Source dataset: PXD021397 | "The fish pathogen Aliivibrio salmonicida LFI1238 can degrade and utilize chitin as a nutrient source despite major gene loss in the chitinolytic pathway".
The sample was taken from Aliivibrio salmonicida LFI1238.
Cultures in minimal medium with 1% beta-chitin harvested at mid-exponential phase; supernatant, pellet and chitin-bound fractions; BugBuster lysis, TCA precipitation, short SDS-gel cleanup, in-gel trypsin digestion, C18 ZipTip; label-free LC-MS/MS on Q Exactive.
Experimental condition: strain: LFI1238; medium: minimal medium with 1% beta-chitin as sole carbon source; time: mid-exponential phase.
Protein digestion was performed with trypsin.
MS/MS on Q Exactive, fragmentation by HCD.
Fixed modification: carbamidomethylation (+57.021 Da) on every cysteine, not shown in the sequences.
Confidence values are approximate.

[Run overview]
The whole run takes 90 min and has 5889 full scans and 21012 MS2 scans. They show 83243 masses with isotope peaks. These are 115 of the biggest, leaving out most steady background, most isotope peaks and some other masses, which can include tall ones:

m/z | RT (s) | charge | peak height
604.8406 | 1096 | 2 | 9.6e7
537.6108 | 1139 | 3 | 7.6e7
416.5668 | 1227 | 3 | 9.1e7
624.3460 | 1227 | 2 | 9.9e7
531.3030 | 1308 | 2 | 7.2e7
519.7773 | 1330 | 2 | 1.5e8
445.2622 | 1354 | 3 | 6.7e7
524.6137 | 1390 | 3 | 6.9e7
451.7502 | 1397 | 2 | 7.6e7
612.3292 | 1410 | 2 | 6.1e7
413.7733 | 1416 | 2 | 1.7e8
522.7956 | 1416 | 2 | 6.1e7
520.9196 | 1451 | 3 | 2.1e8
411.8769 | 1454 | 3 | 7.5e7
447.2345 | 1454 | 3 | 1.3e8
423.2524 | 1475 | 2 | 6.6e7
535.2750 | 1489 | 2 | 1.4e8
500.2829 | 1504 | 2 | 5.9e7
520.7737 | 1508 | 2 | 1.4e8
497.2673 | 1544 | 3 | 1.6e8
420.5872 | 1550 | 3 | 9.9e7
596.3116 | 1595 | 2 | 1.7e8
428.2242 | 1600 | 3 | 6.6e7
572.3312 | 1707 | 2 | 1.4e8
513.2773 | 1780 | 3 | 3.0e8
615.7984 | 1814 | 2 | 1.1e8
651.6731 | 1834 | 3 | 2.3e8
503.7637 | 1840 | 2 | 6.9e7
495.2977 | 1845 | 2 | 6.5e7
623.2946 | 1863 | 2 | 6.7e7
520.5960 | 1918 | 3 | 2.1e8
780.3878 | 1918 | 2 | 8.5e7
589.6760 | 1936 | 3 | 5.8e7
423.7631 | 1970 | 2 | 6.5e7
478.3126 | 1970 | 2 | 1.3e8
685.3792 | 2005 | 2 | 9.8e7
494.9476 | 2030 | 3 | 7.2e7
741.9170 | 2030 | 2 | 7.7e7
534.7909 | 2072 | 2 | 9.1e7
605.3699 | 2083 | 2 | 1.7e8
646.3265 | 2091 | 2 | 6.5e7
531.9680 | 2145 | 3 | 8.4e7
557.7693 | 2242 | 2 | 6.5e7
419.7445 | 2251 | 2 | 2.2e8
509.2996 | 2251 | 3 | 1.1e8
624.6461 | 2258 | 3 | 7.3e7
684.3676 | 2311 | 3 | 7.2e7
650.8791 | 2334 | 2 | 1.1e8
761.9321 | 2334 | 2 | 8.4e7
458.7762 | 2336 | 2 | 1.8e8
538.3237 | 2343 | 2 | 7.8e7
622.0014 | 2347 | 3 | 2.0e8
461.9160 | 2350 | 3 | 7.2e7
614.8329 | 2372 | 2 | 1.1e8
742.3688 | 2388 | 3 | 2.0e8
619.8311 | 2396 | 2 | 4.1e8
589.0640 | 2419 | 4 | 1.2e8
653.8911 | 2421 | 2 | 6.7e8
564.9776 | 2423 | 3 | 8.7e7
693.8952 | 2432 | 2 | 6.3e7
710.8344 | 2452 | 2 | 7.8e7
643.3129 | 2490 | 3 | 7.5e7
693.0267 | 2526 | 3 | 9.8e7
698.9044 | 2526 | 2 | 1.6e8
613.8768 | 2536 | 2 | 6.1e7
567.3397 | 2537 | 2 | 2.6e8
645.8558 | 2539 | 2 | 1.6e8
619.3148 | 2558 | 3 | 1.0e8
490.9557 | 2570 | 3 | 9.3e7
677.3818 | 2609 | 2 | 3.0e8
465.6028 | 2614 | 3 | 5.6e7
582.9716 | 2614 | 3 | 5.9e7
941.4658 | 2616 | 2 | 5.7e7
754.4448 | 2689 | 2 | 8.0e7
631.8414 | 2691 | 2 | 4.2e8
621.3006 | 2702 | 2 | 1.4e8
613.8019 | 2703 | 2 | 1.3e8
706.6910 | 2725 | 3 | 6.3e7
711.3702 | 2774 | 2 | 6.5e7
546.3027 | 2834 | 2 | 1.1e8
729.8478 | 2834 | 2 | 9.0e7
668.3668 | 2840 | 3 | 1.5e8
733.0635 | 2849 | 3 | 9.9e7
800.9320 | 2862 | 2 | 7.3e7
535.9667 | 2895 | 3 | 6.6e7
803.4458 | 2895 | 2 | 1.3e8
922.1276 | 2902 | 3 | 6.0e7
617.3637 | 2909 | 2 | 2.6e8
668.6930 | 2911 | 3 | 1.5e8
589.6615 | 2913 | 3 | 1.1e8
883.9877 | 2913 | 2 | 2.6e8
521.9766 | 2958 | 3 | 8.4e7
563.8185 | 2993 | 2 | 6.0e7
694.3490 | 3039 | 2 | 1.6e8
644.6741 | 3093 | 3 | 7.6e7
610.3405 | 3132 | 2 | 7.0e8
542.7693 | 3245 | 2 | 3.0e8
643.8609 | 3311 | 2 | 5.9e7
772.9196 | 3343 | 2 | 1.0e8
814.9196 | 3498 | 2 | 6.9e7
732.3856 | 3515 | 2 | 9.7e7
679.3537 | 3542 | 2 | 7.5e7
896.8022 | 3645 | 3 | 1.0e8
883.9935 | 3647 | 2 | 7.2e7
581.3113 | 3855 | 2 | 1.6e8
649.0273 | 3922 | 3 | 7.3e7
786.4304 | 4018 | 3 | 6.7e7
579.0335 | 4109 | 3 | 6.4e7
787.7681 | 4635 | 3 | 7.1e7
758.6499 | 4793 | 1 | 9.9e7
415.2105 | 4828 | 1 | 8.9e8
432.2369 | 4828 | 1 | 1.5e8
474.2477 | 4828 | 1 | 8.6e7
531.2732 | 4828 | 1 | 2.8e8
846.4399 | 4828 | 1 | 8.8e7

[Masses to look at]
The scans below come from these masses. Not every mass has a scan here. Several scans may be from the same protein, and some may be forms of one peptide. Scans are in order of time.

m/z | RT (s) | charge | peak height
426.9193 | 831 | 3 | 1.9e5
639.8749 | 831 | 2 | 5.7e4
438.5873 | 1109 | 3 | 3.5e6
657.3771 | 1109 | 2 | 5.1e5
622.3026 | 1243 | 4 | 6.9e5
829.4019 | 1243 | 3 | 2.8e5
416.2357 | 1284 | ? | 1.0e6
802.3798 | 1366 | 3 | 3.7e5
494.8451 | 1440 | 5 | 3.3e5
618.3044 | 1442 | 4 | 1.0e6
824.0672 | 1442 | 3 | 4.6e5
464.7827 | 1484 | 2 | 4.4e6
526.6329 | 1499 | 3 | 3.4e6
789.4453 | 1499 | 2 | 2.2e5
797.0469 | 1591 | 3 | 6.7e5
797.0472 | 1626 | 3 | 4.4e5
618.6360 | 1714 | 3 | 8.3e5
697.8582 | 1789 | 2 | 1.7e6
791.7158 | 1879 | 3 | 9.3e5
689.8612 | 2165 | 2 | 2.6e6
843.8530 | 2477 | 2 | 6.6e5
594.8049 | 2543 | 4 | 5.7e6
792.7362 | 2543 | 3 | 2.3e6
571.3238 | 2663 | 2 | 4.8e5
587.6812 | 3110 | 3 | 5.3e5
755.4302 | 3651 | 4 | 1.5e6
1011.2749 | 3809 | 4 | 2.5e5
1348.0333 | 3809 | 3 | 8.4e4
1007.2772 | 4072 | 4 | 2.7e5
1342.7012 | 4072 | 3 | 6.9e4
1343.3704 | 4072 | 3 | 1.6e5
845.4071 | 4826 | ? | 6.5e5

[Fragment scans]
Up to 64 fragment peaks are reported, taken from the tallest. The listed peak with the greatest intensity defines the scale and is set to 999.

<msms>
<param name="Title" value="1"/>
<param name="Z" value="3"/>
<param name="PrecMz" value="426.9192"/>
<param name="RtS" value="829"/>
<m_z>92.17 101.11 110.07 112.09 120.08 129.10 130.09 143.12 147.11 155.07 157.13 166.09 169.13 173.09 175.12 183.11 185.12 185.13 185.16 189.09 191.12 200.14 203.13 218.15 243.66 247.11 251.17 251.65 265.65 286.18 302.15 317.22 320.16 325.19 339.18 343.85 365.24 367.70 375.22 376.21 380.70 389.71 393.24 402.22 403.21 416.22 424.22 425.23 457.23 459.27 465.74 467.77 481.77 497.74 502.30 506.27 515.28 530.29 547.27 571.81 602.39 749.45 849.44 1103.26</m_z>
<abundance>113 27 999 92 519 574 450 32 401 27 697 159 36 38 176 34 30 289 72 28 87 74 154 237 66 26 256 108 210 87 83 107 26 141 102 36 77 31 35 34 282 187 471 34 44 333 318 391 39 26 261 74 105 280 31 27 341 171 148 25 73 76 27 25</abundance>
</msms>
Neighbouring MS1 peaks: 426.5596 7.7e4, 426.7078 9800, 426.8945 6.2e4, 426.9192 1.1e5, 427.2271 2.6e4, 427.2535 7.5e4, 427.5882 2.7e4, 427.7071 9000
Hits: {"RVHHFTAIVAK": 0.99}
Source protein: Glycine dehydrogenase (decarboxylating) (gcvP, B6ES35)
Ions assigned:
y1 147.11
y2 218.15
y3 317.22
y6 602.39
y7 749.45
b3 393.24
b4 530.29
b4 2+ 265.65
b5 2+ 339.18
b6 2+ 389.71
b7 849.44
b7 2+ 425.23
b8 2+ 481.77
y1-H2O 129.10
y1-NH3 130.09
y2-H2O 200.14
b2-NH3 2+ 120.08
b3-NH3 376.21
b6-H2O 2+ 380.70
b7-H2O 2+ 416.22
a3 365.24
a4 502.30
int(AI-CO) 157.13
int(TA) 173.09
int(AI) 185.13
int(TAI) 286.18
int(FTA-H2O) 302.15
int(FTA) 320.16
K immonium 101.11
H immonium 110.07
R-NH3 immonium 112.09

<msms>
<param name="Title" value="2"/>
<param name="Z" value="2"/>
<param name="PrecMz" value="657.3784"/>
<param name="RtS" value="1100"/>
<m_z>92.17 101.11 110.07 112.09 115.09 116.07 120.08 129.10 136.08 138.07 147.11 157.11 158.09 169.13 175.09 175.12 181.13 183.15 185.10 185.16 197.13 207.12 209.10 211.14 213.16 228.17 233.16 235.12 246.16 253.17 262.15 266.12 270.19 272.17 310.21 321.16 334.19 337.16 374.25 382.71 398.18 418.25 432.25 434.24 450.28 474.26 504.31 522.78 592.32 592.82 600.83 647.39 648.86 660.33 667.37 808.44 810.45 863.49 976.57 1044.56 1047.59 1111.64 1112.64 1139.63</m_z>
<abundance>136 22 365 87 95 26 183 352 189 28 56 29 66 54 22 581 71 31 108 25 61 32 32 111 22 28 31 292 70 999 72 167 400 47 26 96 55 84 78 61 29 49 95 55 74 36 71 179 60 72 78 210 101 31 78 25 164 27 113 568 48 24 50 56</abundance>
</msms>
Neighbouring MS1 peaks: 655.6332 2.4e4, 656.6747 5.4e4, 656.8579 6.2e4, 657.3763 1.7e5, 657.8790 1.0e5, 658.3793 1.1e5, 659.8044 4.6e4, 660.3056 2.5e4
Hits: {"LRPHYPVLYR": 0.99}
Source protein: Glycine dehydrogenase (decarboxylating) (gcvP, B6ES35)
Ions assigned:
y1 175.12
y5 647.39
y6 810.45
y7 2+ 474.26
y8 1044.56
y8 2+ 522.78
y9 2+ 600.83
b2 270.19
b4 504.31
b5 667.37
b5 2+ 334.19
b6 2+ 382.71
b7 863.49
b7 2+ 432.25
b8 976.57
b9 1139.63
y1-H2O 157.11
y1-NH3 158.09
y2-NH3 321.16
y3-NH3 434.24
y9-NH3 2+ 592.32
b2-NH3 253.17
a9 1111.64
parent-NH3 2+ 648.86
int(PV-CO) 169.13
int(VL-CO) 185.16
int(PV) 197.13
int(PH-CO) 207.12
int(VL) 213.16
int(PH) 235.12
int(PVL) 310.21
int(PHY) 398.18
H immonium 110.07
R-NH3 immonium 112.09
Y immonium 136.08
y9-NH3 2+ isotope 592.82

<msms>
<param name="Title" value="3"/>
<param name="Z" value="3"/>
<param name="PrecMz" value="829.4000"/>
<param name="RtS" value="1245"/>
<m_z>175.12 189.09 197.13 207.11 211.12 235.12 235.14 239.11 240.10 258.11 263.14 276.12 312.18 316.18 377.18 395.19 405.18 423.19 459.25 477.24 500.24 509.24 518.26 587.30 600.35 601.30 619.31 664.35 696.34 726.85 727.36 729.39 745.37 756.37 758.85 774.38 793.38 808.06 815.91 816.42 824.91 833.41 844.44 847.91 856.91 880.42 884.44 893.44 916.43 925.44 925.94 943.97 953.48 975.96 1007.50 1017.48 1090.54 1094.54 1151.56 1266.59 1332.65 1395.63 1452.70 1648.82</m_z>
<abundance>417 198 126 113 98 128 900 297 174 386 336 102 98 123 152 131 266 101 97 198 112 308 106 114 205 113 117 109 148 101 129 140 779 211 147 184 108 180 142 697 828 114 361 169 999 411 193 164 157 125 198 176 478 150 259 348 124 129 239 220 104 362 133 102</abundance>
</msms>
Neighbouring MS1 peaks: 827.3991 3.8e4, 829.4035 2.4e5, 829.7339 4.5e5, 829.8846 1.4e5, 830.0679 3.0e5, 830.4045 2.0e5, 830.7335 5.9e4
Hits: {"TSSFLTHPVFNTHHSETQM(ox)LR": 0.99}
Source protein: Glycine dehydrogenase (decarboxylating) (gcvP, B6ES35)
Ions assigned:
y1 175.12
y5 664.35
y6 793.38
y7 880.42
y8 1017.48
y8 2+ 509.24
y12 2+ 758.85
y14 2+ 856.91
y15 2+ 925.44
y16 2+ 975.96
b2 189.09
b3 276.12
b4 423.19
b7 774.38
b12 1332.65
y5-CH4SO 600.35
y6-CH4SO 729.39
y7-CH4SO 816.42
y8-CH4SO 953.48
y8-CH4SO 2+ 477.24
y8-H2O 2+ 500.24
y9-CH4SO 1090.54
y14-CH4SO 1648.82
y14-CH4SO 2+ 824.91
y14-H2O 2+ 847.91
y15-CH4SO 2+ 893.44
y15-H2O 2+ 916.43
y16-CH4SO 2+ 943.97
b3-H2O 258.11
b4-H2O 405.18
b5-H2O 518.26
b6-H2O 619.31
b7-H2O 756.37
b13-NH3 1452.70
b13-NH3 2+ 726.85
a4 395.19
parent-CH4SO 3+ 808.06
int(PVFNTH) 696.34
b13-NH3 2+ isotope 727.36
y15 2+ isotope 925.94

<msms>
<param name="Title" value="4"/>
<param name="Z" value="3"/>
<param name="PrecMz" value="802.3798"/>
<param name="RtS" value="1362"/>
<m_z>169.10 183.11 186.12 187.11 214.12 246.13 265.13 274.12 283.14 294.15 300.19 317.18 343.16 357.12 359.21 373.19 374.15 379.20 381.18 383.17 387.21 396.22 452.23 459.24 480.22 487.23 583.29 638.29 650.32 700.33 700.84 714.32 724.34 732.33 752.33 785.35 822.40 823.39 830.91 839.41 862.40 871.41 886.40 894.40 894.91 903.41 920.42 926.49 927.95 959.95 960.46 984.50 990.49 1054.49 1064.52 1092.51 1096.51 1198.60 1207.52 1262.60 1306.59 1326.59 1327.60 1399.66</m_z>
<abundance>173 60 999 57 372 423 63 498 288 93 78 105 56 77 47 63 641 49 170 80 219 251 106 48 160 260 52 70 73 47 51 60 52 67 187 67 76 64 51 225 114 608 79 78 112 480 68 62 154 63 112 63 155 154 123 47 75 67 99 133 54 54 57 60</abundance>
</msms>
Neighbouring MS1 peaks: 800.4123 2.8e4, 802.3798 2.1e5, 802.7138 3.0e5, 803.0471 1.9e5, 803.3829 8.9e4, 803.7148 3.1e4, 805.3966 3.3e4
Hits: {"NVCLIPSSAHGTNPATASM(ox)VSM(ox)K": 0.99}
Source protein: Glycine dehydrogenase (decarboxylating) (gcvP, B6ES35)
Ions assigned:
y2 294.15
y3 381.18
y6 714.32
y7 785.35
y8 886.40
y10 1054.49
y13 1326.59
y14 2+ 732.33
y18 2+ 903.41
y19 2+ 959.95
y21 2+ 1096.51
b2 214.12
b3 374.15
b4 487.23
y3-CH4SO 317.18
y6-CH4SO 650.32
y8-CH4SO 822.40
y10-CH4SO 990.49
y13-CH4SO 1262.60
y14-CH4SO 1399.66
y14-CH4SO 2+ 700.33
y18-CH4SO 2+ 871.41
y18-H2O 2+ 894.40
y19-CH4SO 2+ 927.95
y21-CH4SO 2+ 1064.52
b3-NH3 357.12
b5-NH3 583.29
a2 186.12
a4 459.24
int(PA) 169.10
int(VS) 187.11
int(CL-CO) 246.13
int(CL) 274.12
int(NPA) 283.14
int(PSSA) 343.16
int(VCL) 373.19
int(CLI) 387.21
int(PSSAH) 480.22
y14-CH4SO 2+ isotope 700.84
y18-H2O 2+ isotope 894.91
y19 2+ isotope 960.46
y13 isotope 1327.60

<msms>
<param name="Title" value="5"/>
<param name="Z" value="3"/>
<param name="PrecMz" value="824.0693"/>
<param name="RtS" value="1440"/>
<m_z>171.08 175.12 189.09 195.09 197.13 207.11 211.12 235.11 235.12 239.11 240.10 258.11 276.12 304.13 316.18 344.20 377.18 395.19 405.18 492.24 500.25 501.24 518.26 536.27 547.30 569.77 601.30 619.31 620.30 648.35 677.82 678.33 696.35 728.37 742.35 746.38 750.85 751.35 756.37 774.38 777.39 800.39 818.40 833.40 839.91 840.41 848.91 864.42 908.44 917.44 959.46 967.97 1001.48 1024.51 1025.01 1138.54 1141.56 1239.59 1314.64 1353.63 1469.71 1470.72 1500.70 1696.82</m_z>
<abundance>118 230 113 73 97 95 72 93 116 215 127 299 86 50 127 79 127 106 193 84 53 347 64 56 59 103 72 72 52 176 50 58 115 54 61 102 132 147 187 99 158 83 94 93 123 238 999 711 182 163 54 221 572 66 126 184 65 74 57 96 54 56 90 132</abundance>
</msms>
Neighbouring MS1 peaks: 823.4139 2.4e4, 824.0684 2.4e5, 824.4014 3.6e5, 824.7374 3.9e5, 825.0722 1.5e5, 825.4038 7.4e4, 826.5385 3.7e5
Compared with scan 3, the neutral mass is about 15.99 Da lighter. Recurring here: scan 3's b2, b3, b7 and y1. Shifted by that mass, divided by the ion's charge: scan 3's y5 to 648.35, y6 to 777.39, y7 to 864.42, y8 to 1001.48, y8 2+ to 501.24.
Hits: {"TSSFLTHPVFNTHHSETQMLR": 0.99}
Source protein: Glycine dehydrogenase (decarboxylating) (gcvP, B6ES35)
Ions assigned:
y1 175.12
y4 547.30
y5 648.35
y6 777.39
y7 864.42
y8 1001.48
y8 2+ 501.24
y9 1138.54
y9 2+ 569.77
y10 1239.59
y11 1353.63
y12 1500.70
y12 2+ 750.85
y13 2+ 800.39
y14 1696.82
y14 2+ 848.91
y15 2+ 917.44
y16 2+ 967.97
y17 2+ 1024.51
y19 2+ 1141.56
b2 189.09
b3 276.12
b5 536.27
b7 774.38
b13 1469.71
y8-H2O 2+ 492.24
y12-NH3 2+ 742.35
y14-H2O 2+ 839.91
y14-NH3 2+ 840.41
y15-H2O 2+ 908.44
b2-H2O 171.08
b3-H2O 258.11
b4-H2O 405.18
b5-H2O 518.26
b6-H2O 619.31
b7-H2O 756.37
b12-H2O 1314.64
a7 746.38
parent-NH3 3+ 818.40
int(PV) 197.13
int(SF-CO) 207.11
int(TH-CO) 211.12
int(SF) 235.11
int(HP) 235.12
int(TH) 239.11
int(PVF) 344.20
int(PVFNTH) 696.35
y12 2+ isotope 751.35
y17 2+ isotope 1025.01
b13 isotope 1470.72

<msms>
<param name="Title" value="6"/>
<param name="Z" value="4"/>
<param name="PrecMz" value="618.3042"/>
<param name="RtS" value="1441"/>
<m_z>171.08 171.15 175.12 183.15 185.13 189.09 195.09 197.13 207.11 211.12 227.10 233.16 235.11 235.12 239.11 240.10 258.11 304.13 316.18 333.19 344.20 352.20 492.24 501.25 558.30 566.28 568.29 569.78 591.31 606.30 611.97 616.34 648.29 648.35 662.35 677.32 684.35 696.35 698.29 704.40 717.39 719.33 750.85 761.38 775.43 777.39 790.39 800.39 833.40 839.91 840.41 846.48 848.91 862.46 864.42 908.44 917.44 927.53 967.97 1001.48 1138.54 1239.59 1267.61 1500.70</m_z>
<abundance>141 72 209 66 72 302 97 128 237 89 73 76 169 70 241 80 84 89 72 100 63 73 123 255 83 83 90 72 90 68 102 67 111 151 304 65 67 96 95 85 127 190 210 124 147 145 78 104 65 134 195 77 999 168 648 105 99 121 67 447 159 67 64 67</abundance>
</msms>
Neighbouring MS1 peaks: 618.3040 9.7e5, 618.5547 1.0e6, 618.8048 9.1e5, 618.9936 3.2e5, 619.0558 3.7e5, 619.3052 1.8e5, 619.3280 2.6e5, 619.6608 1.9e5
Same neutral mass as scan 5, at another charge and at about the same time. The peaks in common include scan 5's y9 2+, y10, y12, y12 2+, y13 2+, y14 2+, y15 2+ and y16 2+.
Hits: {"TSSFLTHPVFNTHHSETQMLR": 0.99}
Source protein: Glycine dehydrogenase (decarboxylating) (gcvP, B6ES35)
Ions assigned:
y1 175.12
y5 648.35
y6 777.39
y7 864.42
y8 1001.48
y8 2+ 501.25
y9 1138.54
y9 2+ 569.78
y10 1239.59
y11 2+ 677.32
y12 1500.70
y12 2+ 750.85
y13 2+ 800.39
y14 2+ 848.91
y14 3+ 566.28
y15 2+ 917.44
y15 3+ 611.97
y16 2+ 967.97
y19 3+ 761.38
y20 3+ 790.39
b2 189.09
y8-H2O 2+ 492.24
y14-H2O 2+ 839.91
y14-NH3 2+ 840.41
y15-H2O 2+ 908.44
b2-H2O 171.08
b3-H2O 258.11
int(PV) 197.13
int(SF-CO) 207.11
int(TH-CO) 211.12
int(SF) 235.11
int(HP) 235.12
int(TH) 239.11
int(PVF) 344.20
int(LTH) 352.20
int(PVFNTH) 696.35
Probable second peptide in the scan: IHATDCPEPLTSSLPGR [z=3] - y6 616.34, b6 698.29, y7 717.39, y9 927.53

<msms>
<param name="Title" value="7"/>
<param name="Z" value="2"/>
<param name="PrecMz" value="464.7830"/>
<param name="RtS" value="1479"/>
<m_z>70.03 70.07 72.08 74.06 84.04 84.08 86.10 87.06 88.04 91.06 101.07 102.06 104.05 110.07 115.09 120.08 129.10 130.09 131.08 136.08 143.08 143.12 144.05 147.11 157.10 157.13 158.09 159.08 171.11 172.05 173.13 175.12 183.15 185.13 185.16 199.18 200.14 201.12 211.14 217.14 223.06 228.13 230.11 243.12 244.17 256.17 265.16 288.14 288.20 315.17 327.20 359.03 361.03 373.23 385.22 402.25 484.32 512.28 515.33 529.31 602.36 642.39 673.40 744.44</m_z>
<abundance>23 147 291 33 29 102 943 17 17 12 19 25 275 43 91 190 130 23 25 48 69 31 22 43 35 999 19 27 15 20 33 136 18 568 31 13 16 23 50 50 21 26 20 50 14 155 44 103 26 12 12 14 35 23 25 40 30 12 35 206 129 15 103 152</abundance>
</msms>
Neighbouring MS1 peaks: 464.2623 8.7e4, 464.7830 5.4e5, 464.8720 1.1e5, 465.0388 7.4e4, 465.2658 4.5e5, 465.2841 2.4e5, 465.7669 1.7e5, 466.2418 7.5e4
Hits: {"ALAASINLR": 0.99}
Source protein: Glycine dehydrogenase (decarboxylating) (gcvP, B6ES35)
Ions assigned:
y1 175.12
y2 288.20
y3 402.25
y4 515.33
y5 602.36
y6 673.40
y7 744.44
b2 185.13
b3 256.17
b4 327.20
y1-NH3 158.09
y3-NH3 385.22
a2 157.13
int(AA-CO) 115.09
int(AS-CO) 131.08
int(AA) 143.08
int(AS) 159.08
int(SI-CO) 173.13
int(IN-CO) 200.14
int(SI) 201.12
int(IN) 228.13
int(AAS) 230.11
int(SIN) 315.17
L/I immonium 86.10
N immonium 87.06

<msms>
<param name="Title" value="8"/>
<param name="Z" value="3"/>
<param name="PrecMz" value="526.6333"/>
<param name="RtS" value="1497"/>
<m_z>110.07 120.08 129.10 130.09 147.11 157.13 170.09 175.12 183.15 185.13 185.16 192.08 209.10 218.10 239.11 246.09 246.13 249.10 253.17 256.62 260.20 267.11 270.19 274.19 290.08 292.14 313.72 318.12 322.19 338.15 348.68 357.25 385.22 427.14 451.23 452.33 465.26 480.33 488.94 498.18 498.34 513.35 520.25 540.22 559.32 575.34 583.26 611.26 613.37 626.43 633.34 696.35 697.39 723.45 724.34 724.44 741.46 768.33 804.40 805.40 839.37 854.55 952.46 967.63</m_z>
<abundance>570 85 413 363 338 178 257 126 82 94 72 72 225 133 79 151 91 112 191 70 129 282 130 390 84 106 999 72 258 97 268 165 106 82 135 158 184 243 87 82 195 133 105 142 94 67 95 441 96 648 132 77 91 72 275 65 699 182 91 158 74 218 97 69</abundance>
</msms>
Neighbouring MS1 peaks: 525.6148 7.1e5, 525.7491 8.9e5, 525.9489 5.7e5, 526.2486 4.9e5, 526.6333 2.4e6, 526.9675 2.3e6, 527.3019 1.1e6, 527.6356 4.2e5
Hits: {"IAHECIIDIRPLK": 0.99}
Source protein: Glycine dehydrogenase (decarboxylating) (gcvP, B6ES35)
Ions assigned:
y1 147.11
y2 260.20
y3 357.25
y4 513.35
y5 626.43
y5 2+ 313.72
y6 741.46
y7 854.55
y8 967.63
y11 2+ 697.39
y11 3+ 465.26
y12 3+ 488.94
b2 185.13
b3 322.19
b4 451.23
b5 611.26
b6 724.34
b8 952.46
y1-H2O 129.10
y1-NH3 130.09
y6-H2O 723.45
y6-NH3 724.44
a2 157.13
a5 583.26
a6 696.35
int(AH) 209.10
int(HE-CO) 239.11
int(HE-H2O) 249.10
int(HE) 267.11
int(IR) 270.19
int(EC) 290.08
int(AHE) 338.15
int(DIR) 385.22
int(HEC) 427.14
int(IRPL) 480.33
int(AHEC) 498.18
int(HECI) 540.22
H immonium 110.07

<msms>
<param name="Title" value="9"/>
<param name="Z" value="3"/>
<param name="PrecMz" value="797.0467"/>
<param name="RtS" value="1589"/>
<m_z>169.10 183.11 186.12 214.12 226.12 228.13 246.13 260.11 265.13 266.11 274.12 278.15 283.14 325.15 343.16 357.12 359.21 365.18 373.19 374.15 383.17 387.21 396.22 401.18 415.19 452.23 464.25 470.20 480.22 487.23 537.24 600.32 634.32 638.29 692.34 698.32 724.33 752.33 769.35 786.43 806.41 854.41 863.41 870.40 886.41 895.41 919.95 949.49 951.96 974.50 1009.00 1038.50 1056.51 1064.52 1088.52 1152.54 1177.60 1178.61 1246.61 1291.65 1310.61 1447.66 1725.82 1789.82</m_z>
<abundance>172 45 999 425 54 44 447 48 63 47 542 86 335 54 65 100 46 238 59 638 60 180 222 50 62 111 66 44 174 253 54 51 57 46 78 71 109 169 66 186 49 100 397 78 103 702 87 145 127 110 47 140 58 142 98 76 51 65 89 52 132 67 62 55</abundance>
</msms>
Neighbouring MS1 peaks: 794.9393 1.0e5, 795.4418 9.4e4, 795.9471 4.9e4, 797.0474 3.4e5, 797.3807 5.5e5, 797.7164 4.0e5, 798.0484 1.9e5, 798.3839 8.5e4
Relative to scan 4, this peptide measures about 16.00 Da lighter. Recurring here: scan 4's b2, b3 and b4. Shifted by that mass: that scan's y2 to 278.15, y3 to 365.18, y6 to 698.32, y7 to 769.35, y8 to 870.40.
Hits: {"NVCLIPSSAHGTNPATASM(ox)VSMK": 0.99}
Source protein: Glycine dehydrogenase (decarboxylating) (gcvP, B6ES35)
Ions assigned:
y2 278.15
y3 365.18
y4 464.25
y6 698.32
y7 769.35
y8 870.40
y10 1038.50
y11 1152.54
y13 1310.61
y14 1447.66
y14 2+ 724.33
y18 1789.82
y18 2+ 895.41
y19 2+ 951.96
y21 2+ 1088.52
b2 214.12
b3 374.15
b4 487.23
b5 600.32
y6-CH4SO 634.32
y7-NH3 752.33
y10-CH4SO 974.50
y13-CH4SO 1246.61
y14-CH4SO 2+ 692.34
y18-CH4SO 1725.82
y18-CH4SO 2+ 863.41
y18-H2O 2+ 886.41
y19-CH4SO 2+ 919.95
y21-CH4SO 2+ 1056.51
b3-NH3 357.12
b4-NH3 470.20
b8-NH3 854.41
a2 186.12
int(PA) 169.10
int(CL-CO) 246.13
int(VC) 260.11
int(CL) 274.12
int(NPA) 283.14
int(PSSA) 343.16
int(VCL) 373.19
int(CLI) 387.21
int(PSSAH) 480.22
int(PSSAHG) 537.24

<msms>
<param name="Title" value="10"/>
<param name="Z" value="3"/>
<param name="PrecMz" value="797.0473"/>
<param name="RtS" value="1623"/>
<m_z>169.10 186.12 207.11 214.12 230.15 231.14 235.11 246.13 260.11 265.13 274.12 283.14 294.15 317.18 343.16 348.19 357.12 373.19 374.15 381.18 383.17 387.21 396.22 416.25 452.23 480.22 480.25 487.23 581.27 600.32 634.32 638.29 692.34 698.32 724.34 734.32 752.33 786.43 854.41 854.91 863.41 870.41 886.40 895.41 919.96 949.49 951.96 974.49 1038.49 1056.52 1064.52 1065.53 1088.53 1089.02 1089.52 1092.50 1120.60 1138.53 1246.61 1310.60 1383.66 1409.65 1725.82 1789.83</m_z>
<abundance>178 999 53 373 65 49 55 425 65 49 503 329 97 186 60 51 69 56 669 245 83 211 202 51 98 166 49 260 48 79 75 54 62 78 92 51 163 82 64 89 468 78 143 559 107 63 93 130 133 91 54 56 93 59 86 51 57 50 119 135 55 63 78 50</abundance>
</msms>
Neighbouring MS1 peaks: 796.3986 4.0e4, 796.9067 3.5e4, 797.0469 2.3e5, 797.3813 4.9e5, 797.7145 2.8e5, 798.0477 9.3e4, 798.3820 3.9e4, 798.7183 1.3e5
The same precursor as scan 9. A modification may sit on another residue here, which would move the fragments between the two sites. The peaks in common include that scan's y6, y8, y10, y13, y14 2+, y18, y18 2+ and y19 2+.
Hits: {"NVCLIPSSAHGTNPATASMVSM(ox)K": 0.99}
Source protein: Glycine dehydrogenase (decarboxylating) (gcvP, B6ES35)
Ions assigned:
y2 294.15
y3 381.18
y4 480.25
y6 698.32
y8 870.41
y10 1038.49
y13 1310.60
y14 2+ 724.34
y18 1789.83
y18 2+ 895.41
y19 2+ 951.96
b2 214.12
b3 374.15
b4 487.23
b5 600.32
y2-CH4SO 230.15
y3-CH4SO 317.18
y4-CH4SO 416.25
y6-CH4SO 634.32
y7-NH3 752.33
y10-CH4SO 974.49
y13-CH4SO 1246.61
y14-CH4SO 1383.66
y14-CH4SO 2+ 692.34
y18-CH4SO 1725.82
y18-CH4SO 2+ 863.41
y18-H2O 2+ 886.40
y19-CH4SO 2+ 919.96
b3-NH3 357.12
b8-NH3 854.41
a2 186.12
int(PA) 169.10
int(CL-CO) 246.13
int(VC) 260.11
int(CL) 274.12
int(NPA) 283.14
int(PSSA) 343.16
int(VCL) 373.19
int(CLI) 387.21
int(PSSAH) 480.22

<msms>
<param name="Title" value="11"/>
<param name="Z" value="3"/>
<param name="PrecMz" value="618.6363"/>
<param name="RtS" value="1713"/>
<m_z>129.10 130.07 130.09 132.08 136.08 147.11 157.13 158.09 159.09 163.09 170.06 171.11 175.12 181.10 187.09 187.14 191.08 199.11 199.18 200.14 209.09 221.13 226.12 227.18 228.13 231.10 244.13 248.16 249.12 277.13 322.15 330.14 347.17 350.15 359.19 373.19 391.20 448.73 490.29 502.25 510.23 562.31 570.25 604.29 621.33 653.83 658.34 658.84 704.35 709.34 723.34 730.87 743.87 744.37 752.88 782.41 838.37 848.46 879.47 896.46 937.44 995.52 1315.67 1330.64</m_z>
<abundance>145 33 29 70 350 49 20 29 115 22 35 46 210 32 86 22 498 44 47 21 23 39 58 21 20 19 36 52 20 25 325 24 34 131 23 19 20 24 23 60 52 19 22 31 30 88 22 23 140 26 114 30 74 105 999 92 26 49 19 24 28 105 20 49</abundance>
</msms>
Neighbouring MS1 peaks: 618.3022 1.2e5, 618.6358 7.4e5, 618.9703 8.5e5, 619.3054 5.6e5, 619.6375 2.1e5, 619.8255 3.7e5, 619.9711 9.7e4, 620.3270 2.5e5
Hits: {"YWPTVNRVDNVYGDR": 0.99}
Source protein: Glycine dehydrogenase (decarboxylating) (gcvP, B6ES35)
Ions assigned:
y1 175.12
y3 347.17
y4 510.23
y6 723.34
y7 838.37
y8 937.44
y10 2+ 604.29
y11 2+ 653.83
y12 2+ 704.35
y13 2+ 752.88
y13 3+ 502.25
b2 350.15
y1-NH3 158.09
y3-NH3 330.14
y13-H2O 2+ 743.87
y13-NH3 2+ 744.37
a2 322.15
int(PT-CO) 171.11
int(PT-H2O) 181.10
int(PT) 199.11
Y immonium 136.08
W immonium 159.09

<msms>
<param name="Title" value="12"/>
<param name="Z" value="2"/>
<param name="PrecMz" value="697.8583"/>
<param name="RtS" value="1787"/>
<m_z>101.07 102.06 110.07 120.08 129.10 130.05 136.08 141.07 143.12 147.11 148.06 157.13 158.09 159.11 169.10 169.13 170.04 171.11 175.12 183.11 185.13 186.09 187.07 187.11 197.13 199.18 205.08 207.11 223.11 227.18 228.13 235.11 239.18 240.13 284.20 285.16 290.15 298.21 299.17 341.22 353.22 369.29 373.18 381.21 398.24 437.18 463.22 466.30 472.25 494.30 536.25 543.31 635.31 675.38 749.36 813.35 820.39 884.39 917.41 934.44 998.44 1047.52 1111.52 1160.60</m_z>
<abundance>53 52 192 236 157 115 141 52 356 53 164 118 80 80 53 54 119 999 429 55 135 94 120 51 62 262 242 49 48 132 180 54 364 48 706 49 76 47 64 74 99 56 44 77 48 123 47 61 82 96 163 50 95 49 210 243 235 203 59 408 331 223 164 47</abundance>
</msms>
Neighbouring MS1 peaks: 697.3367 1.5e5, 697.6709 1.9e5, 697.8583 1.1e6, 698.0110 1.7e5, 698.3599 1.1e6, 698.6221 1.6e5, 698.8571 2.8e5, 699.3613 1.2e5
Hits: {"VAILNANYVM(ox)DR": 0.99}
Source protein: Glycine dehydrogenase (decarboxylating) (gcvP, B6ES35)
Ions assigned:
y1 175.12
y2 290.15
y3 437.18
y4 536.25
y6 813.35
y7 884.39
y8 998.44
y9 1111.52
b2 171.11
b3 284.20
y1-NH3 158.09
y3-CH4SO 373.18
y4-CH4SO 472.25
y5-CH4SO 635.31
y6-CH4SO 749.36
y7-CH4SO 820.39
y8-CH4SO 934.44
y9-CH4SO 1047.52
y10-CH4SO 1160.60
b5-NH3 494.30
a2 143.12
int(AI-CO) 157.13
int(AI) 185.13
int(NA) 186.09
int(IL-CO) 199.18
int(IL) 227.18
int(LN) 228.13
int(AIL) 298.21
int(LNA) 299.17
int(ILN) 341.22
Y immonium 136.08

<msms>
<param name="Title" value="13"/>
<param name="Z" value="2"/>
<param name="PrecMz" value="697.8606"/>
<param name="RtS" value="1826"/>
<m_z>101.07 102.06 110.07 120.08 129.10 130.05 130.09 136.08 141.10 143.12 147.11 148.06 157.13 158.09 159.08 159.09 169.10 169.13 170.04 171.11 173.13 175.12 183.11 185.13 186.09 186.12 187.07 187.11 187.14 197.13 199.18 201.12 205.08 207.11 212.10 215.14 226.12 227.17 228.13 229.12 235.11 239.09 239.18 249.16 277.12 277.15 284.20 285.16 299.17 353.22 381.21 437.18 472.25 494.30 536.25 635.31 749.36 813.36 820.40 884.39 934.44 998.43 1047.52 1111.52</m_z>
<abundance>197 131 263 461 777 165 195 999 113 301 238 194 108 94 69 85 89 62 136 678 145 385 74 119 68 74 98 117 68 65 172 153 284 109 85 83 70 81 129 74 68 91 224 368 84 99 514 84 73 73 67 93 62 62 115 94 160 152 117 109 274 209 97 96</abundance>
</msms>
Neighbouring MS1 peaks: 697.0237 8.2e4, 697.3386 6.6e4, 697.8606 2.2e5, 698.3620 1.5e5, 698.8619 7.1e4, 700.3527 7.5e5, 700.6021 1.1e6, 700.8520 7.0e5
The same precursor as scan 12. Shared peaks include that scan's b3, y1, y3, y4, y6, y7, y8 and y9.
Hits: {"VAILNANYVM(ox)DR": 0.99}
Source protein: Glycine dehydrogenase (decarboxylating) (gcvP, B6ES35)
Ions assigned:
y1 175.12
y3 437.18
y4 536.25
y6 813.36
y7 884.39
y8 998.43
y9 1111.52
b2 171.11
b3 284.20
y1-NH3 158.09
y4-CH4SO 472.25
y5-CH4SO 635.31
y6-CH4SO 749.36
y7-CH4SO 820.40
y8-CH4SO 934.44
y9-CH4SO 1047.52
b5-NH3 494.30
a2 143.12
int(LNA) 299.17
Y immonium 136.08

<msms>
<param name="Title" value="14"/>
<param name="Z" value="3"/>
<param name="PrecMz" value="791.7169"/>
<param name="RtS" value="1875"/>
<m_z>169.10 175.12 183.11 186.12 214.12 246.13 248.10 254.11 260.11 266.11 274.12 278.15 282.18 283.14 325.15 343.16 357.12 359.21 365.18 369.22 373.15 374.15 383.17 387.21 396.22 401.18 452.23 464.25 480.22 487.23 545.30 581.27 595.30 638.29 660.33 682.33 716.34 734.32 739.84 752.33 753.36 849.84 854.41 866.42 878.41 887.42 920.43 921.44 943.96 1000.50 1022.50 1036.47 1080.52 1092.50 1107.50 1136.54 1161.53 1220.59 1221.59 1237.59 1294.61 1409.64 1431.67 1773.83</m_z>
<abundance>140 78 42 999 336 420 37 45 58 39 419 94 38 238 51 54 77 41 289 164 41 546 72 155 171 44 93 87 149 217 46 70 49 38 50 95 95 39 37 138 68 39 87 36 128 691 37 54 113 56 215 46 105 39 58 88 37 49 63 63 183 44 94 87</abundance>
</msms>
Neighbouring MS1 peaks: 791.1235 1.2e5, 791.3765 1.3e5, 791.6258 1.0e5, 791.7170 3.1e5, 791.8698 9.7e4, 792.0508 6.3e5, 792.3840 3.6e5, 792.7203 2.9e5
Compared with scan 9, this peptide measures about 15.99 Da lighter. Recurring here: that scan's b2, b3, b4, y2, y3 and y4. Shifted by that mass: scan 9's y6 to 682.33, y7 to 753.36, y8 to 854.41, y10 to 1022.50, y13 to 1294.61.
Hits: {"NVCLIPSSAHGTNPATASMVSMK": 0.99}
Source protein: Glycine dehydrogenase (decarboxylating) (gcvP, B6ES35)
Ions assigned:
y2 278.15
y3 365.18
y4 464.25
y5 595.30
y6 682.33
y7 753.36
y8 854.41
y10 1022.50
y13 1294.61
y14 1431.67
y14 2+ 716.34
y18 1773.83
y18 2+ 887.42
y19 2+ 943.96
y20 2+ 1000.50
y21 2+ 1080.52
b2 214.12
b3 374.15
b4 487.23
b11 1136.54
b12 1237.59
y18-H2O 2+ 878.41
b3-NH3 357.12
a2 186.12
int(PA) 169.10
int(CL-CO) 246.13
int(VC) 260.11
int(CL) 274.12
int(NPA) 283.14
int(PSSA) 343.16
int(CLI) 387.21
int(PSSAH) 480.22

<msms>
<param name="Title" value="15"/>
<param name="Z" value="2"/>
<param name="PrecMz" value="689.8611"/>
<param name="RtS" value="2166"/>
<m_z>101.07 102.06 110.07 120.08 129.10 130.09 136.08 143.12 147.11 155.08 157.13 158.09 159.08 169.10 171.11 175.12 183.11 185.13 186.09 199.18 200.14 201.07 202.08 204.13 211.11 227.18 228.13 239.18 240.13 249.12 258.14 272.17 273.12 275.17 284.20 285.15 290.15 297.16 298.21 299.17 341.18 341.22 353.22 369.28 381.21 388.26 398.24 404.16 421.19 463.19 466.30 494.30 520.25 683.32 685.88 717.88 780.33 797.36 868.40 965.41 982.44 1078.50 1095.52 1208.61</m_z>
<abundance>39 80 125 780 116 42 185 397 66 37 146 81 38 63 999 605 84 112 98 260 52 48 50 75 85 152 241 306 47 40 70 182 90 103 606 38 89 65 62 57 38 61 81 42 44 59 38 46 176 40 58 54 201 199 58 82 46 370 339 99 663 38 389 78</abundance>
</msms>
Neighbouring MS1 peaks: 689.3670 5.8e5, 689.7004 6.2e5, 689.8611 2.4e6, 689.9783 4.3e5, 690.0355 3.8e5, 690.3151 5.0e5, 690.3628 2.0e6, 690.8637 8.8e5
Against scan 12, this peptide measures about 15.99 Da lighter. Recurring here: that scan's b2, b3, y1 and y2. Shifted by that mass: that scan's y3 to 421.19, y4 to 520.25, y6 to 797.36, y7 to 868.40, y8 to 982.44.
Hits: {"VAILNANYVMDR": 0.99}
Source protein: Glycine dehydrogenase (decarboxylating) (gcvP, B6ES35)
Ions assigned:
y1 175.12
y2 290.15
y3 421.19
y4 520.25
y5 683.32
y6 797.36
y7 868.40
y8 982.44
y9 1095.52
y10 1208.61
b2 171.11
b3 284.20
y1-NH3 158.09
y2-NH3 273.12
y3-NH3 404.16
y6-NH3 780.33
y8-NH3 965.41
y9-NH3 1078.50
b5-NH3 494.30
a2 143.12
int(AI-CO) 157.13
int(AI) 185.13
int(NA) 186.09
int(IL-CO) 199.18
int(LN-CO) 200.14
int(IL) 227.18
int(LN) 228.13
int(AIL) 298.21
int(LNA) 299.17
int(ILN) 341.22
int(NANY) 463.19
Y immonium 136.08

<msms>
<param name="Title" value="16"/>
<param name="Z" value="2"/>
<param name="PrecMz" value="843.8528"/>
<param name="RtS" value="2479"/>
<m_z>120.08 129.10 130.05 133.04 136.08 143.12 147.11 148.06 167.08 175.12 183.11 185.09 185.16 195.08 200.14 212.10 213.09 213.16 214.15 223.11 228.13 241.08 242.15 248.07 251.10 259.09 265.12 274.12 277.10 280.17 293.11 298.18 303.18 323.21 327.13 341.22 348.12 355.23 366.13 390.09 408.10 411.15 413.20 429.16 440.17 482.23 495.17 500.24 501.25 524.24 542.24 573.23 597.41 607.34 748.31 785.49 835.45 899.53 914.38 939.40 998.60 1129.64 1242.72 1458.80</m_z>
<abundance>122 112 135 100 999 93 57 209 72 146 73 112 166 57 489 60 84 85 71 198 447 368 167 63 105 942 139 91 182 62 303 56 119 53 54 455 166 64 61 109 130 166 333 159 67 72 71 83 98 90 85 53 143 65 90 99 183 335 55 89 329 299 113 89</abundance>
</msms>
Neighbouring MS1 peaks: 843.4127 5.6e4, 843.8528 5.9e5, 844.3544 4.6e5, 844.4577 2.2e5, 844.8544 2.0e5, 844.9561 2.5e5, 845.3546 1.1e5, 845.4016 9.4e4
Hits: {"NLICSCPSIDSYEE": 0.99}
Source protein: Glycine dehydrogenase (decarboxylating) (gcvP, B6ES35)
Ions assigned:
y1 148.06
y2 277.10
y3 440.17
y8 939.40
b2 228.13
b3 341.22
b4 501.25
b6 748.31
y1-H2O 130.05
y2-H2O 259.09
b3-H2O 323.21
b8-H2O 914.38
a2 200.14
int(PS-H2O) 167.08
int(PS) 185.09
int(SY-CO) 223.11
int(CS) 248.07
int(SY) 251.10
int(YE-CO) 265.12
int(IC) 274.12
int(PSI-H2O) 280.17
int(YE) 293.11
int(PSI) 298.18
int(DSY-H2O) 348.12
int(DSY) 366.13
int(CSC-H2O) 390.09
int(CSC) 408.10
int(PSID) 413.20
int(DSYE) 495.17
int(PSIDS) 500.24
C(cam) immonium 133.04
Y immonium 136.08

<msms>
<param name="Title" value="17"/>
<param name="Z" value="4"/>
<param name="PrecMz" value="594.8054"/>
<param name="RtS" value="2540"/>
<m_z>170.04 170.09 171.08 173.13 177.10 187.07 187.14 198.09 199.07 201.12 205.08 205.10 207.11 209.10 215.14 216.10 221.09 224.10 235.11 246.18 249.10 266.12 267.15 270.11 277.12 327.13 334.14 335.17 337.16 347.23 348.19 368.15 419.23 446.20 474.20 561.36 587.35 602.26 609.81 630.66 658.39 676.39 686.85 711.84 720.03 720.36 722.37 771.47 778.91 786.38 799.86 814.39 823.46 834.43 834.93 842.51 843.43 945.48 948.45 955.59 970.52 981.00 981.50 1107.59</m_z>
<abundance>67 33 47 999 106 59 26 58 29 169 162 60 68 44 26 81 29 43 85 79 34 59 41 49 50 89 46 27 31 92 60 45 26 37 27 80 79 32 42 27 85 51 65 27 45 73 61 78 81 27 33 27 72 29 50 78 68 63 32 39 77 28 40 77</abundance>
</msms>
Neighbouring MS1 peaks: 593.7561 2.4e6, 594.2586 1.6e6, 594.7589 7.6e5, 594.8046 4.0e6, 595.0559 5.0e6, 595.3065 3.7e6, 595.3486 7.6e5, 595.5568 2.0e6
Hits: {"SLQSAGFELAHQHFFDTLTVK": 0.99}
Source protein: Glycine dehydrogenase (decarboxylating) (gcvP, B6ES35)
Ions assigned:
y2 246.18
y3 347.23
y5 561.36
y6 676.39
y7 823.46
y8 970.52
y9 1107.59
y11 2+ 686.85
y12 2+ 722.37
y13 2+ 778.91
y14 2+ 843.43
y16 2+ 945.48
y16 3+ 630.66
y17 2+ 981.00
b2 201.12
y10-NH3 2+ 609.81
y14-H2O 2+ 834.43
y14-NH3 2+ 834.93
a2 173.13
int(GF-CO) 177.10
int(TL-CO) 187.14
int(QS-H2O) 198.09
int(GF) 205.10
int(AH) 209.10
int(TL) 215.14
int(QS) 216.10
int(HQ) 266.12
int(FE) 277.12
int(GFE) 334.14
int(AHQ) 337.16
y17 2+ isotope 981.50

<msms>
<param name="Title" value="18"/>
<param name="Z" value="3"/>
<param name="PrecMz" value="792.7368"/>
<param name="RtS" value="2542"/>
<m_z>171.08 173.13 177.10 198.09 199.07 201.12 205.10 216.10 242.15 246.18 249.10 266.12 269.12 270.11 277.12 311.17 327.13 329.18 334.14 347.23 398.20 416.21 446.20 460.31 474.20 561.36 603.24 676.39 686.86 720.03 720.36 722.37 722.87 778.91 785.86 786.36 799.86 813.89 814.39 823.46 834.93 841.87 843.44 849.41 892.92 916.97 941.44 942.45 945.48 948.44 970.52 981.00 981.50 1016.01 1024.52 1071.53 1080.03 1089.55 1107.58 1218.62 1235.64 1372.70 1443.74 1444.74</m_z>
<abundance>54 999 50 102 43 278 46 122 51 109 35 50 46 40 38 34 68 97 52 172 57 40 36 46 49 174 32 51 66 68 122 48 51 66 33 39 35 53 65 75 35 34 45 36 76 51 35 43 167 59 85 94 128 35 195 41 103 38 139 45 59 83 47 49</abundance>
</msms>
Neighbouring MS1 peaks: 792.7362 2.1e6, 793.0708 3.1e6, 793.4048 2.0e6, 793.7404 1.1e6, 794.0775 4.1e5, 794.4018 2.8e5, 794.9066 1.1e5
Same neutral mass as scan 17, in a different charge state and at about the same time. Recurring here: scan 17's y8, y9, y11 2+, y12 2+, y13 2+, y14 2+, y16 2+ and y17 2+.
Hits: {"SLQSAGFELAHQHFFDTLTVK": 0.99}
Source protein: Glycine dehydrogenase (decarboxylating) (gcvP, B6ES35)
Ions assigned:
y2 246.18
y3 347.23
y4 460.31
y5 561.36
y6 676.39
y7 823.46
y8 970.52
y9 1107.58
y10 1235.64
y11 1372.70
y11 2+ 686.86
y12 1443.74
y12 2+ 722.37
y13 2+ 778.91
y14 2+ 843.44
y15 2+ 916.97
y16 2+ 945.48
y17 2+ 981.00
y18 2+ 1024.52
b2 201.12
b3 329.18
b4 416.21
y10-NH3 1218.62
y18-NH3 2+ 1016.01
y19-NH3 2+ 1080.03
b3-H2O 311.17
b4-H2O 398.20
a2 173.13
int(GF-CO) 177.10
int(QS-H2O) 198.09
int(GF) 205.10
int(QS) 216.10
int(LQ) 242.15
int(HQ) 266.12
int(FE) 277.12
int(GFE) 334.14
y12 2+ isotope 722.87
y17 2+ isotope 981.50
y12 isotope 1444.74

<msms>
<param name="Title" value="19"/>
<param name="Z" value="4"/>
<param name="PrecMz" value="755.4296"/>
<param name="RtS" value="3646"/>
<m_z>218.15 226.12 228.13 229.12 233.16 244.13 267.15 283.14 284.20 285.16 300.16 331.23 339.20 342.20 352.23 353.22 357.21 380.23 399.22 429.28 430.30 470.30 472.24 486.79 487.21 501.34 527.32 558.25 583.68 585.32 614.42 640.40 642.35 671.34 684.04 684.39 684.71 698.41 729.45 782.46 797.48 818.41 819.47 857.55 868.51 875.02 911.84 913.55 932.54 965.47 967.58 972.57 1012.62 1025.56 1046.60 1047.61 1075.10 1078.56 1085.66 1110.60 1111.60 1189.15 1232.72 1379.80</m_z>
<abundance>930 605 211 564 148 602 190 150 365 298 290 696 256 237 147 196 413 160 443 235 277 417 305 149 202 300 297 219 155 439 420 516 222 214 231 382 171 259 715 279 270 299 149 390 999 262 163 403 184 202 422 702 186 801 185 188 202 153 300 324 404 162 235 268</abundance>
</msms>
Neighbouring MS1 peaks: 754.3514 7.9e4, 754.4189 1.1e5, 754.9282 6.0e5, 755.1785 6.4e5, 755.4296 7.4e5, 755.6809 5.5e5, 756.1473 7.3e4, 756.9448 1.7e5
Hits: unidentified

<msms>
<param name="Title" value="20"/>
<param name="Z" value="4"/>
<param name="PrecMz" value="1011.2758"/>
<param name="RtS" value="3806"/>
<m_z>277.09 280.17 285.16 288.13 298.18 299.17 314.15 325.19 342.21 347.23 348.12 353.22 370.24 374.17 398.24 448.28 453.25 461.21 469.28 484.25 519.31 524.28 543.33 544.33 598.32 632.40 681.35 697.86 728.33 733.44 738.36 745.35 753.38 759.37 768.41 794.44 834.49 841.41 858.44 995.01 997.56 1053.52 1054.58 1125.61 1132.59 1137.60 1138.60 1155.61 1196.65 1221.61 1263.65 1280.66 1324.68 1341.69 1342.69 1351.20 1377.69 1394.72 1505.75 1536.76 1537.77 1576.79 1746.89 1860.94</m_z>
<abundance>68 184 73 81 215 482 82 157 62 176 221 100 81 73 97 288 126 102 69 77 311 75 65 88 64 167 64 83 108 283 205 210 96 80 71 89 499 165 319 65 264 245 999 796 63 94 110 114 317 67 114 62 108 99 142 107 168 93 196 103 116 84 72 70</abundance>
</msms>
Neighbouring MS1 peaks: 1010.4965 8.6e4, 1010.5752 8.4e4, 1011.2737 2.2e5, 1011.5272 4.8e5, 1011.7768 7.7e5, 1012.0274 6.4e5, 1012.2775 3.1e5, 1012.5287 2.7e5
Hits: {"LNAVAEM(ox)LPVTWPEFGGIHPFAPLNQAAGYTTLATSLK": 0.90}
Source protein: Glycine dehydrogenase (decarboxylating) (gcvP, B6ES35)
Ions assigned:
y3 347.23
y4 448.28
y5 519.31
y6 632.40
y7 733.44
y8 834.49
y9 997.56
y10 1054.58
y11 1125.61
y12 1196.65
y26 2+ 1351.20
b3 299.17
b4 398.24
b5 469.28
b6 598.32
b7 745.35
b8 858.44
b11 1155.61
b12 1341.69
y26-NH3 2+ 1342.69
b7-CH4SO 681.35
b7-NH3 728.33
b8-CH4SO 794.44
b8-NH3 841.41
b11-H2O 1137.60
a4 370.24
int(EM(ox)) 277.09
int(PVT-H2O) 280.17
int(NAV) 285.16
int(TW) 288.13
int(PVT) 298.18
int(NQA) 314.15
int(PLN) 325.19
int(AEM(ox)) 348.12
int(PEF) 374.17
int(PLNQ) 453.25
int(AEM(ox)L) 461.21
int(PVTW) 484.25
int(PLNQA) 524.28
b11-H2O isotope 1138.60

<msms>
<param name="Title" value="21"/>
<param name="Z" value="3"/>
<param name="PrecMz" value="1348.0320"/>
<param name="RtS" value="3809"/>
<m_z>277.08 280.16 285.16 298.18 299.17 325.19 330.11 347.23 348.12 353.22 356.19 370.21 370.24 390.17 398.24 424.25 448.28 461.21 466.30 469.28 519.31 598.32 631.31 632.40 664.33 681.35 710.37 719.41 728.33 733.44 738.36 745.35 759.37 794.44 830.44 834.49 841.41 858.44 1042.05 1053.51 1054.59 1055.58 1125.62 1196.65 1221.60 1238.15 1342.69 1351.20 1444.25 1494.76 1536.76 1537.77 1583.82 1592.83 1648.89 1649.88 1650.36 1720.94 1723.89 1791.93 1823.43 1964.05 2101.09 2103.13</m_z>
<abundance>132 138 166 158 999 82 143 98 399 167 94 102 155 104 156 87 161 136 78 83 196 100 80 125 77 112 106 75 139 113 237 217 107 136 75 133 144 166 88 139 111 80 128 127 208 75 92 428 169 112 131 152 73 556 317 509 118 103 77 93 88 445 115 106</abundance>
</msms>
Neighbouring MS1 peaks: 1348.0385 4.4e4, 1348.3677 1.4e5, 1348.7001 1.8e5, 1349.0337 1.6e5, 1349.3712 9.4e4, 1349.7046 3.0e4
Same neutral mass as scan 20, at another charge and at about the same time. Shared peaks include scan 20's y5, y6, y7, y8, y10, y11, y12 and y26 2+.
Hits: {"LNAVAEM(ox)LPVTWPEFGGIHPFAPLNQAAGYTTLATSLK": 0.99}
Source protein: Glycine dehydrogenase (decarboxylating) (gcvP, B6ES35)
Ions assigned:
y3 347.23
y4 448.28
y5 519.31
y6 632.40
y7 733.44
y8 834.49
y10 1054.59
y11 1125.62
y12 1196.65
y16 1648.89
y19 1964.05
y20 2101.09
y24 2+ 1238.15
y26 2+ 1351.20
y27 2+ 1444.25
y30 2+ 1592.83
b3 299.17
b4 398.24
b5 469.28
b6 598.32
b7 745.35
b8 858.44
b28 2+ 1494.76
y20-H2O 2+ 1042.05
y26-NH3 2+ 1342.69
y30-H2O 2+ 1583.82
b7-CH4SO 681.35
b7-NH3 728.33
b8-CH4SO 794.44
b8-NH3 841.41
a4 370.24
a8 830.44
int(EM(ox)) 277.08
int(PVT-H2O) 280.16
int(NAV) 285.16
int(PVT) 298.18
int(PLN) 325.19
int(AEM(ox)-H2O) 330.11
int(AEM(ox)) 348.12
int(LNQ) 356.19
int(EM(ox)L) 390.17
int(AEM(ox)L) 461.21
y16 isotope 1649.88

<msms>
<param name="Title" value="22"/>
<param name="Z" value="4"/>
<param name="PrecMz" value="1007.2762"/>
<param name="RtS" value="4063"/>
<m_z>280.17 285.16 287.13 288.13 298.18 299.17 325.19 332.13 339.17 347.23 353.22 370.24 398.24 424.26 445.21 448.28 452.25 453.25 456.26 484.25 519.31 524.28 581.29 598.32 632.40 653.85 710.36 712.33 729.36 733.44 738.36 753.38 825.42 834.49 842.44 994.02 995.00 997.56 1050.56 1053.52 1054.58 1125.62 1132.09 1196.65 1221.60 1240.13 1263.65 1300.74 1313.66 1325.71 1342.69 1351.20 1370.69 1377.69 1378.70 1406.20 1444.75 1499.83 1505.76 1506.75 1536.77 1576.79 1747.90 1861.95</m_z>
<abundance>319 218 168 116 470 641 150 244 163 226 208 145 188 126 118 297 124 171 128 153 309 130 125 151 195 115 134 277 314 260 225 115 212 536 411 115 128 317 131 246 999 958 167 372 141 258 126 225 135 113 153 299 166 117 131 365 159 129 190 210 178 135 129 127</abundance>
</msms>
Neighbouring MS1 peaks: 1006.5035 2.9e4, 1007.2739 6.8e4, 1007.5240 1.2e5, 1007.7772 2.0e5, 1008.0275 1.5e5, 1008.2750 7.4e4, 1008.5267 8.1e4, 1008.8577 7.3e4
Against scan 20, the neutral mass is about 16.00 Da lighter. The peaks in common include scan 20's y6, y7, y8, y9, y10, y11, y12 and y26 2+. Moved by the same mass: that scan's b7 to 729.36, b8 to 842.44.
Hits: {"LNAVAEMLPVTWPEFGGIHPFAPLNQAAGYTTLATSLK": 0.90}
Source protein: Glycine dehydrogenase (decarboxylating) (gcvP, B6ES35)
Ions assigned:
y3 347.23
y4 448.28
y5 519.31
y6 632.40
y7 733.44
y8 834.49
y9 997.56
y10 1054.58
y11 1125.62
y12 1196.65
y26 2+ 1351.20
b3 299.17
b4 398.24
b6 598.32
b7 729.36
b8 842.44
y13-H2O 2+ 653.85
b5-NH3 452.25
b6-NH3 581.29
b7-NH3 712.33
b8-NH3 825.42
b25-H2O 2+ 1342.69
b29-NH3 2+ 1506.75
a4 370.24
int(PVT-H2O) 280.17
int(NAV) 285.16
int(TW) 288.13
int(PVT) 298.18
int(PLN) 325.19
int(AEM) 332.13
int(AEML) 445.21
int(PLNQ) 453.25
int(PVTW) 484.25
int(PLNQA) 524.28

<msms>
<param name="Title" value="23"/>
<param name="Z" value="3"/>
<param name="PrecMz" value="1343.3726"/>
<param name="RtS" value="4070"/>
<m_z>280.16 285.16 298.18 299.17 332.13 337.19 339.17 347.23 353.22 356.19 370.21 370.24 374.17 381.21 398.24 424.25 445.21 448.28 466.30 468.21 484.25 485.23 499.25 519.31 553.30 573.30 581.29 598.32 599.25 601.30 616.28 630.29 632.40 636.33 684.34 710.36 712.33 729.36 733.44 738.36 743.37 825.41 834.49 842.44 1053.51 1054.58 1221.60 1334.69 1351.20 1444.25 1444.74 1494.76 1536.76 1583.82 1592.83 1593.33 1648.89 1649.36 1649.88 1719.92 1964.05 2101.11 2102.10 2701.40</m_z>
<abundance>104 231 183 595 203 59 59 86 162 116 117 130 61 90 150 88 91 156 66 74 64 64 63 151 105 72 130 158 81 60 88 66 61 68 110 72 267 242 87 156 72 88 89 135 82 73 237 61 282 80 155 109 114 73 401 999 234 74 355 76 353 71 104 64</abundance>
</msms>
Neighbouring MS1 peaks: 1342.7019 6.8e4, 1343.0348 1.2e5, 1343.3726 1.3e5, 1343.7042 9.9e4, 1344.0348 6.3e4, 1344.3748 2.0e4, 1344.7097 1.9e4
Hits: {"LNAVAEMLPVTWPEFGGIHPFAPLNQAAGYTTLATSLK isolated at M+2": 0.99}
Source protein: Glycine dehydrogenase (decarboxylating) (gcvP, B6ES35)
Ions assigned:
y3 347.23
y4 448.28
y5 519.31
y6 632.40
y7 733.44
y8 834.49
y10 1054.58
y16 1648.89
y17 1719.92
y19 1964.05
y20 2101.11
y26 2701.40
y26 2+ 1351.20
y27 2+ 1444.25
y28 2+ 1494.76
y30 2+ 1592.83
y31 2+ 1649.36
b3 299.17
b4 398.24
b6 598.32
b7 729.36
b8 842.44
y30-H2O 2+ 1583.82
b4-NH3 381.21
b6-NH3 581.29
b7-NH3 712.33
b8-NH3 825.41
a4 370.24
int(PVT-H2O) 280.16
int(NAV) 285.16
int(PVT) 298.18
int(AEM) 332.13
int(LNQ) 356.19
int(EML) 374.17
int(AEML) 445.21
int(PVTW) 484.25
int(PEFGGI) 601.30
y27 2+ isotope 1444.74
y30 2+ isotope 1593.33
y16 isotope 1649.88
y20 isotope 2102.10

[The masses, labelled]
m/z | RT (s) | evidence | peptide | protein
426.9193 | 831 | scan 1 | RVHHFTAIVAK | gcvP
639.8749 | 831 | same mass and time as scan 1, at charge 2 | RVHHFTAIVAK | gcvP
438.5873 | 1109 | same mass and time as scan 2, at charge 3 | LRPHYPVLYR | gcvP
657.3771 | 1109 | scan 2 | LRPHYPVLYR | gcvP
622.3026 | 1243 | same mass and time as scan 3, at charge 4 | TSSFLTHPVFNTHHSETQM(ox)LR | gcvP
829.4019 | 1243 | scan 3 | TSSFLTHPVFNTHHSETQM(ox)LR | gcvP
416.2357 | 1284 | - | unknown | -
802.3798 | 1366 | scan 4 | NVCLIPSSAHGTNPATASM(ox)VSM(ox)K | gcvP
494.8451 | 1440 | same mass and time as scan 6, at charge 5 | TSSFLTHPVFNTHHSETQMLR | gcvP
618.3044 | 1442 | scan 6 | TSSFLTHPVFNTHHSETQMLR | gcvP
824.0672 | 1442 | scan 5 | TSSFLTHPVFNTHHSETQMLR | gcvP
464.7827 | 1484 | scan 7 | ALAASINLR | gcvP
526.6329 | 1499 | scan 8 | IAHECIIDIRPLK | gcvP
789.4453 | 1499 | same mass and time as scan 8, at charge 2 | IAHECIIDIRPLK | gcvP
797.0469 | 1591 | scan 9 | NVCLIPSSAHGTNPATASM(ox)VSMK | gcvP
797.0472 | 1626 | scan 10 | NVCLIPSSAHGTNPATASMVSM(ox)K | gcvP
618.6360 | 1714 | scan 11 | YWPTVNRVDNVYGDR | gcvP
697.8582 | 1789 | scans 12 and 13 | VAILNANYVM(ox)DR | gcvP
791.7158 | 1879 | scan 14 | NVCLIPSSAHGTNPATASMVSMK | gcvP
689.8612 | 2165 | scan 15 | VAILNANYVMDR | gcvP
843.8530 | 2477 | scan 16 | NLICSCPSIDSYEE | gcvP
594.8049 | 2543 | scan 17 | SLQSAGFELAHQHFFDTLTVK | gcvP
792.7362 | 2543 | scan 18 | SLQSAGFELAHQHFFDTLTVK | gcvP
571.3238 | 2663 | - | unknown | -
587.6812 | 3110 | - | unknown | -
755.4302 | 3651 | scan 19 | unknown | -
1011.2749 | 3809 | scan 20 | LNAVAEM(ox)LPVTWPEFGGIHPFAPLNQAAGYTTLATSLK | gcvP
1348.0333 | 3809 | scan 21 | LNAVAEM(ox)LPVTWPEFGGIHPFAPLNQAAGYTTLATSLK | gcvP
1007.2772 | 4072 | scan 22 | LNAVAEMLPVTWPEFGGIHPFAPLNQAAGYTTLATSLK | gcvP
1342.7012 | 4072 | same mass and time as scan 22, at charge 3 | LNAVAEMLPVTWPEFGGIHPFAPLNQAAGYTTLATSLK | gcvP
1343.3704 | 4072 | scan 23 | LNAVAEMLPVTWPEFGGIHPFAPLNQAAGYTTLATSLK isolated at M+2 | gcvP
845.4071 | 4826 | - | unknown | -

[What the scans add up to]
- Scans 1, 2, 3, 4, 5, 6, 7, 8, 9, 10, 11, 12, 13, 14, 15, 16, 17, 18, 20, 21, 22 and 23: 11 peptides of Glycine dehydrogenase (decarboxylating) (gcvP, B6ES35). These scans cover residues 361-392, 404-412, 467-487, 513-550, 593-615, 778-799, 805-817 and 927-955 of its 955 residues.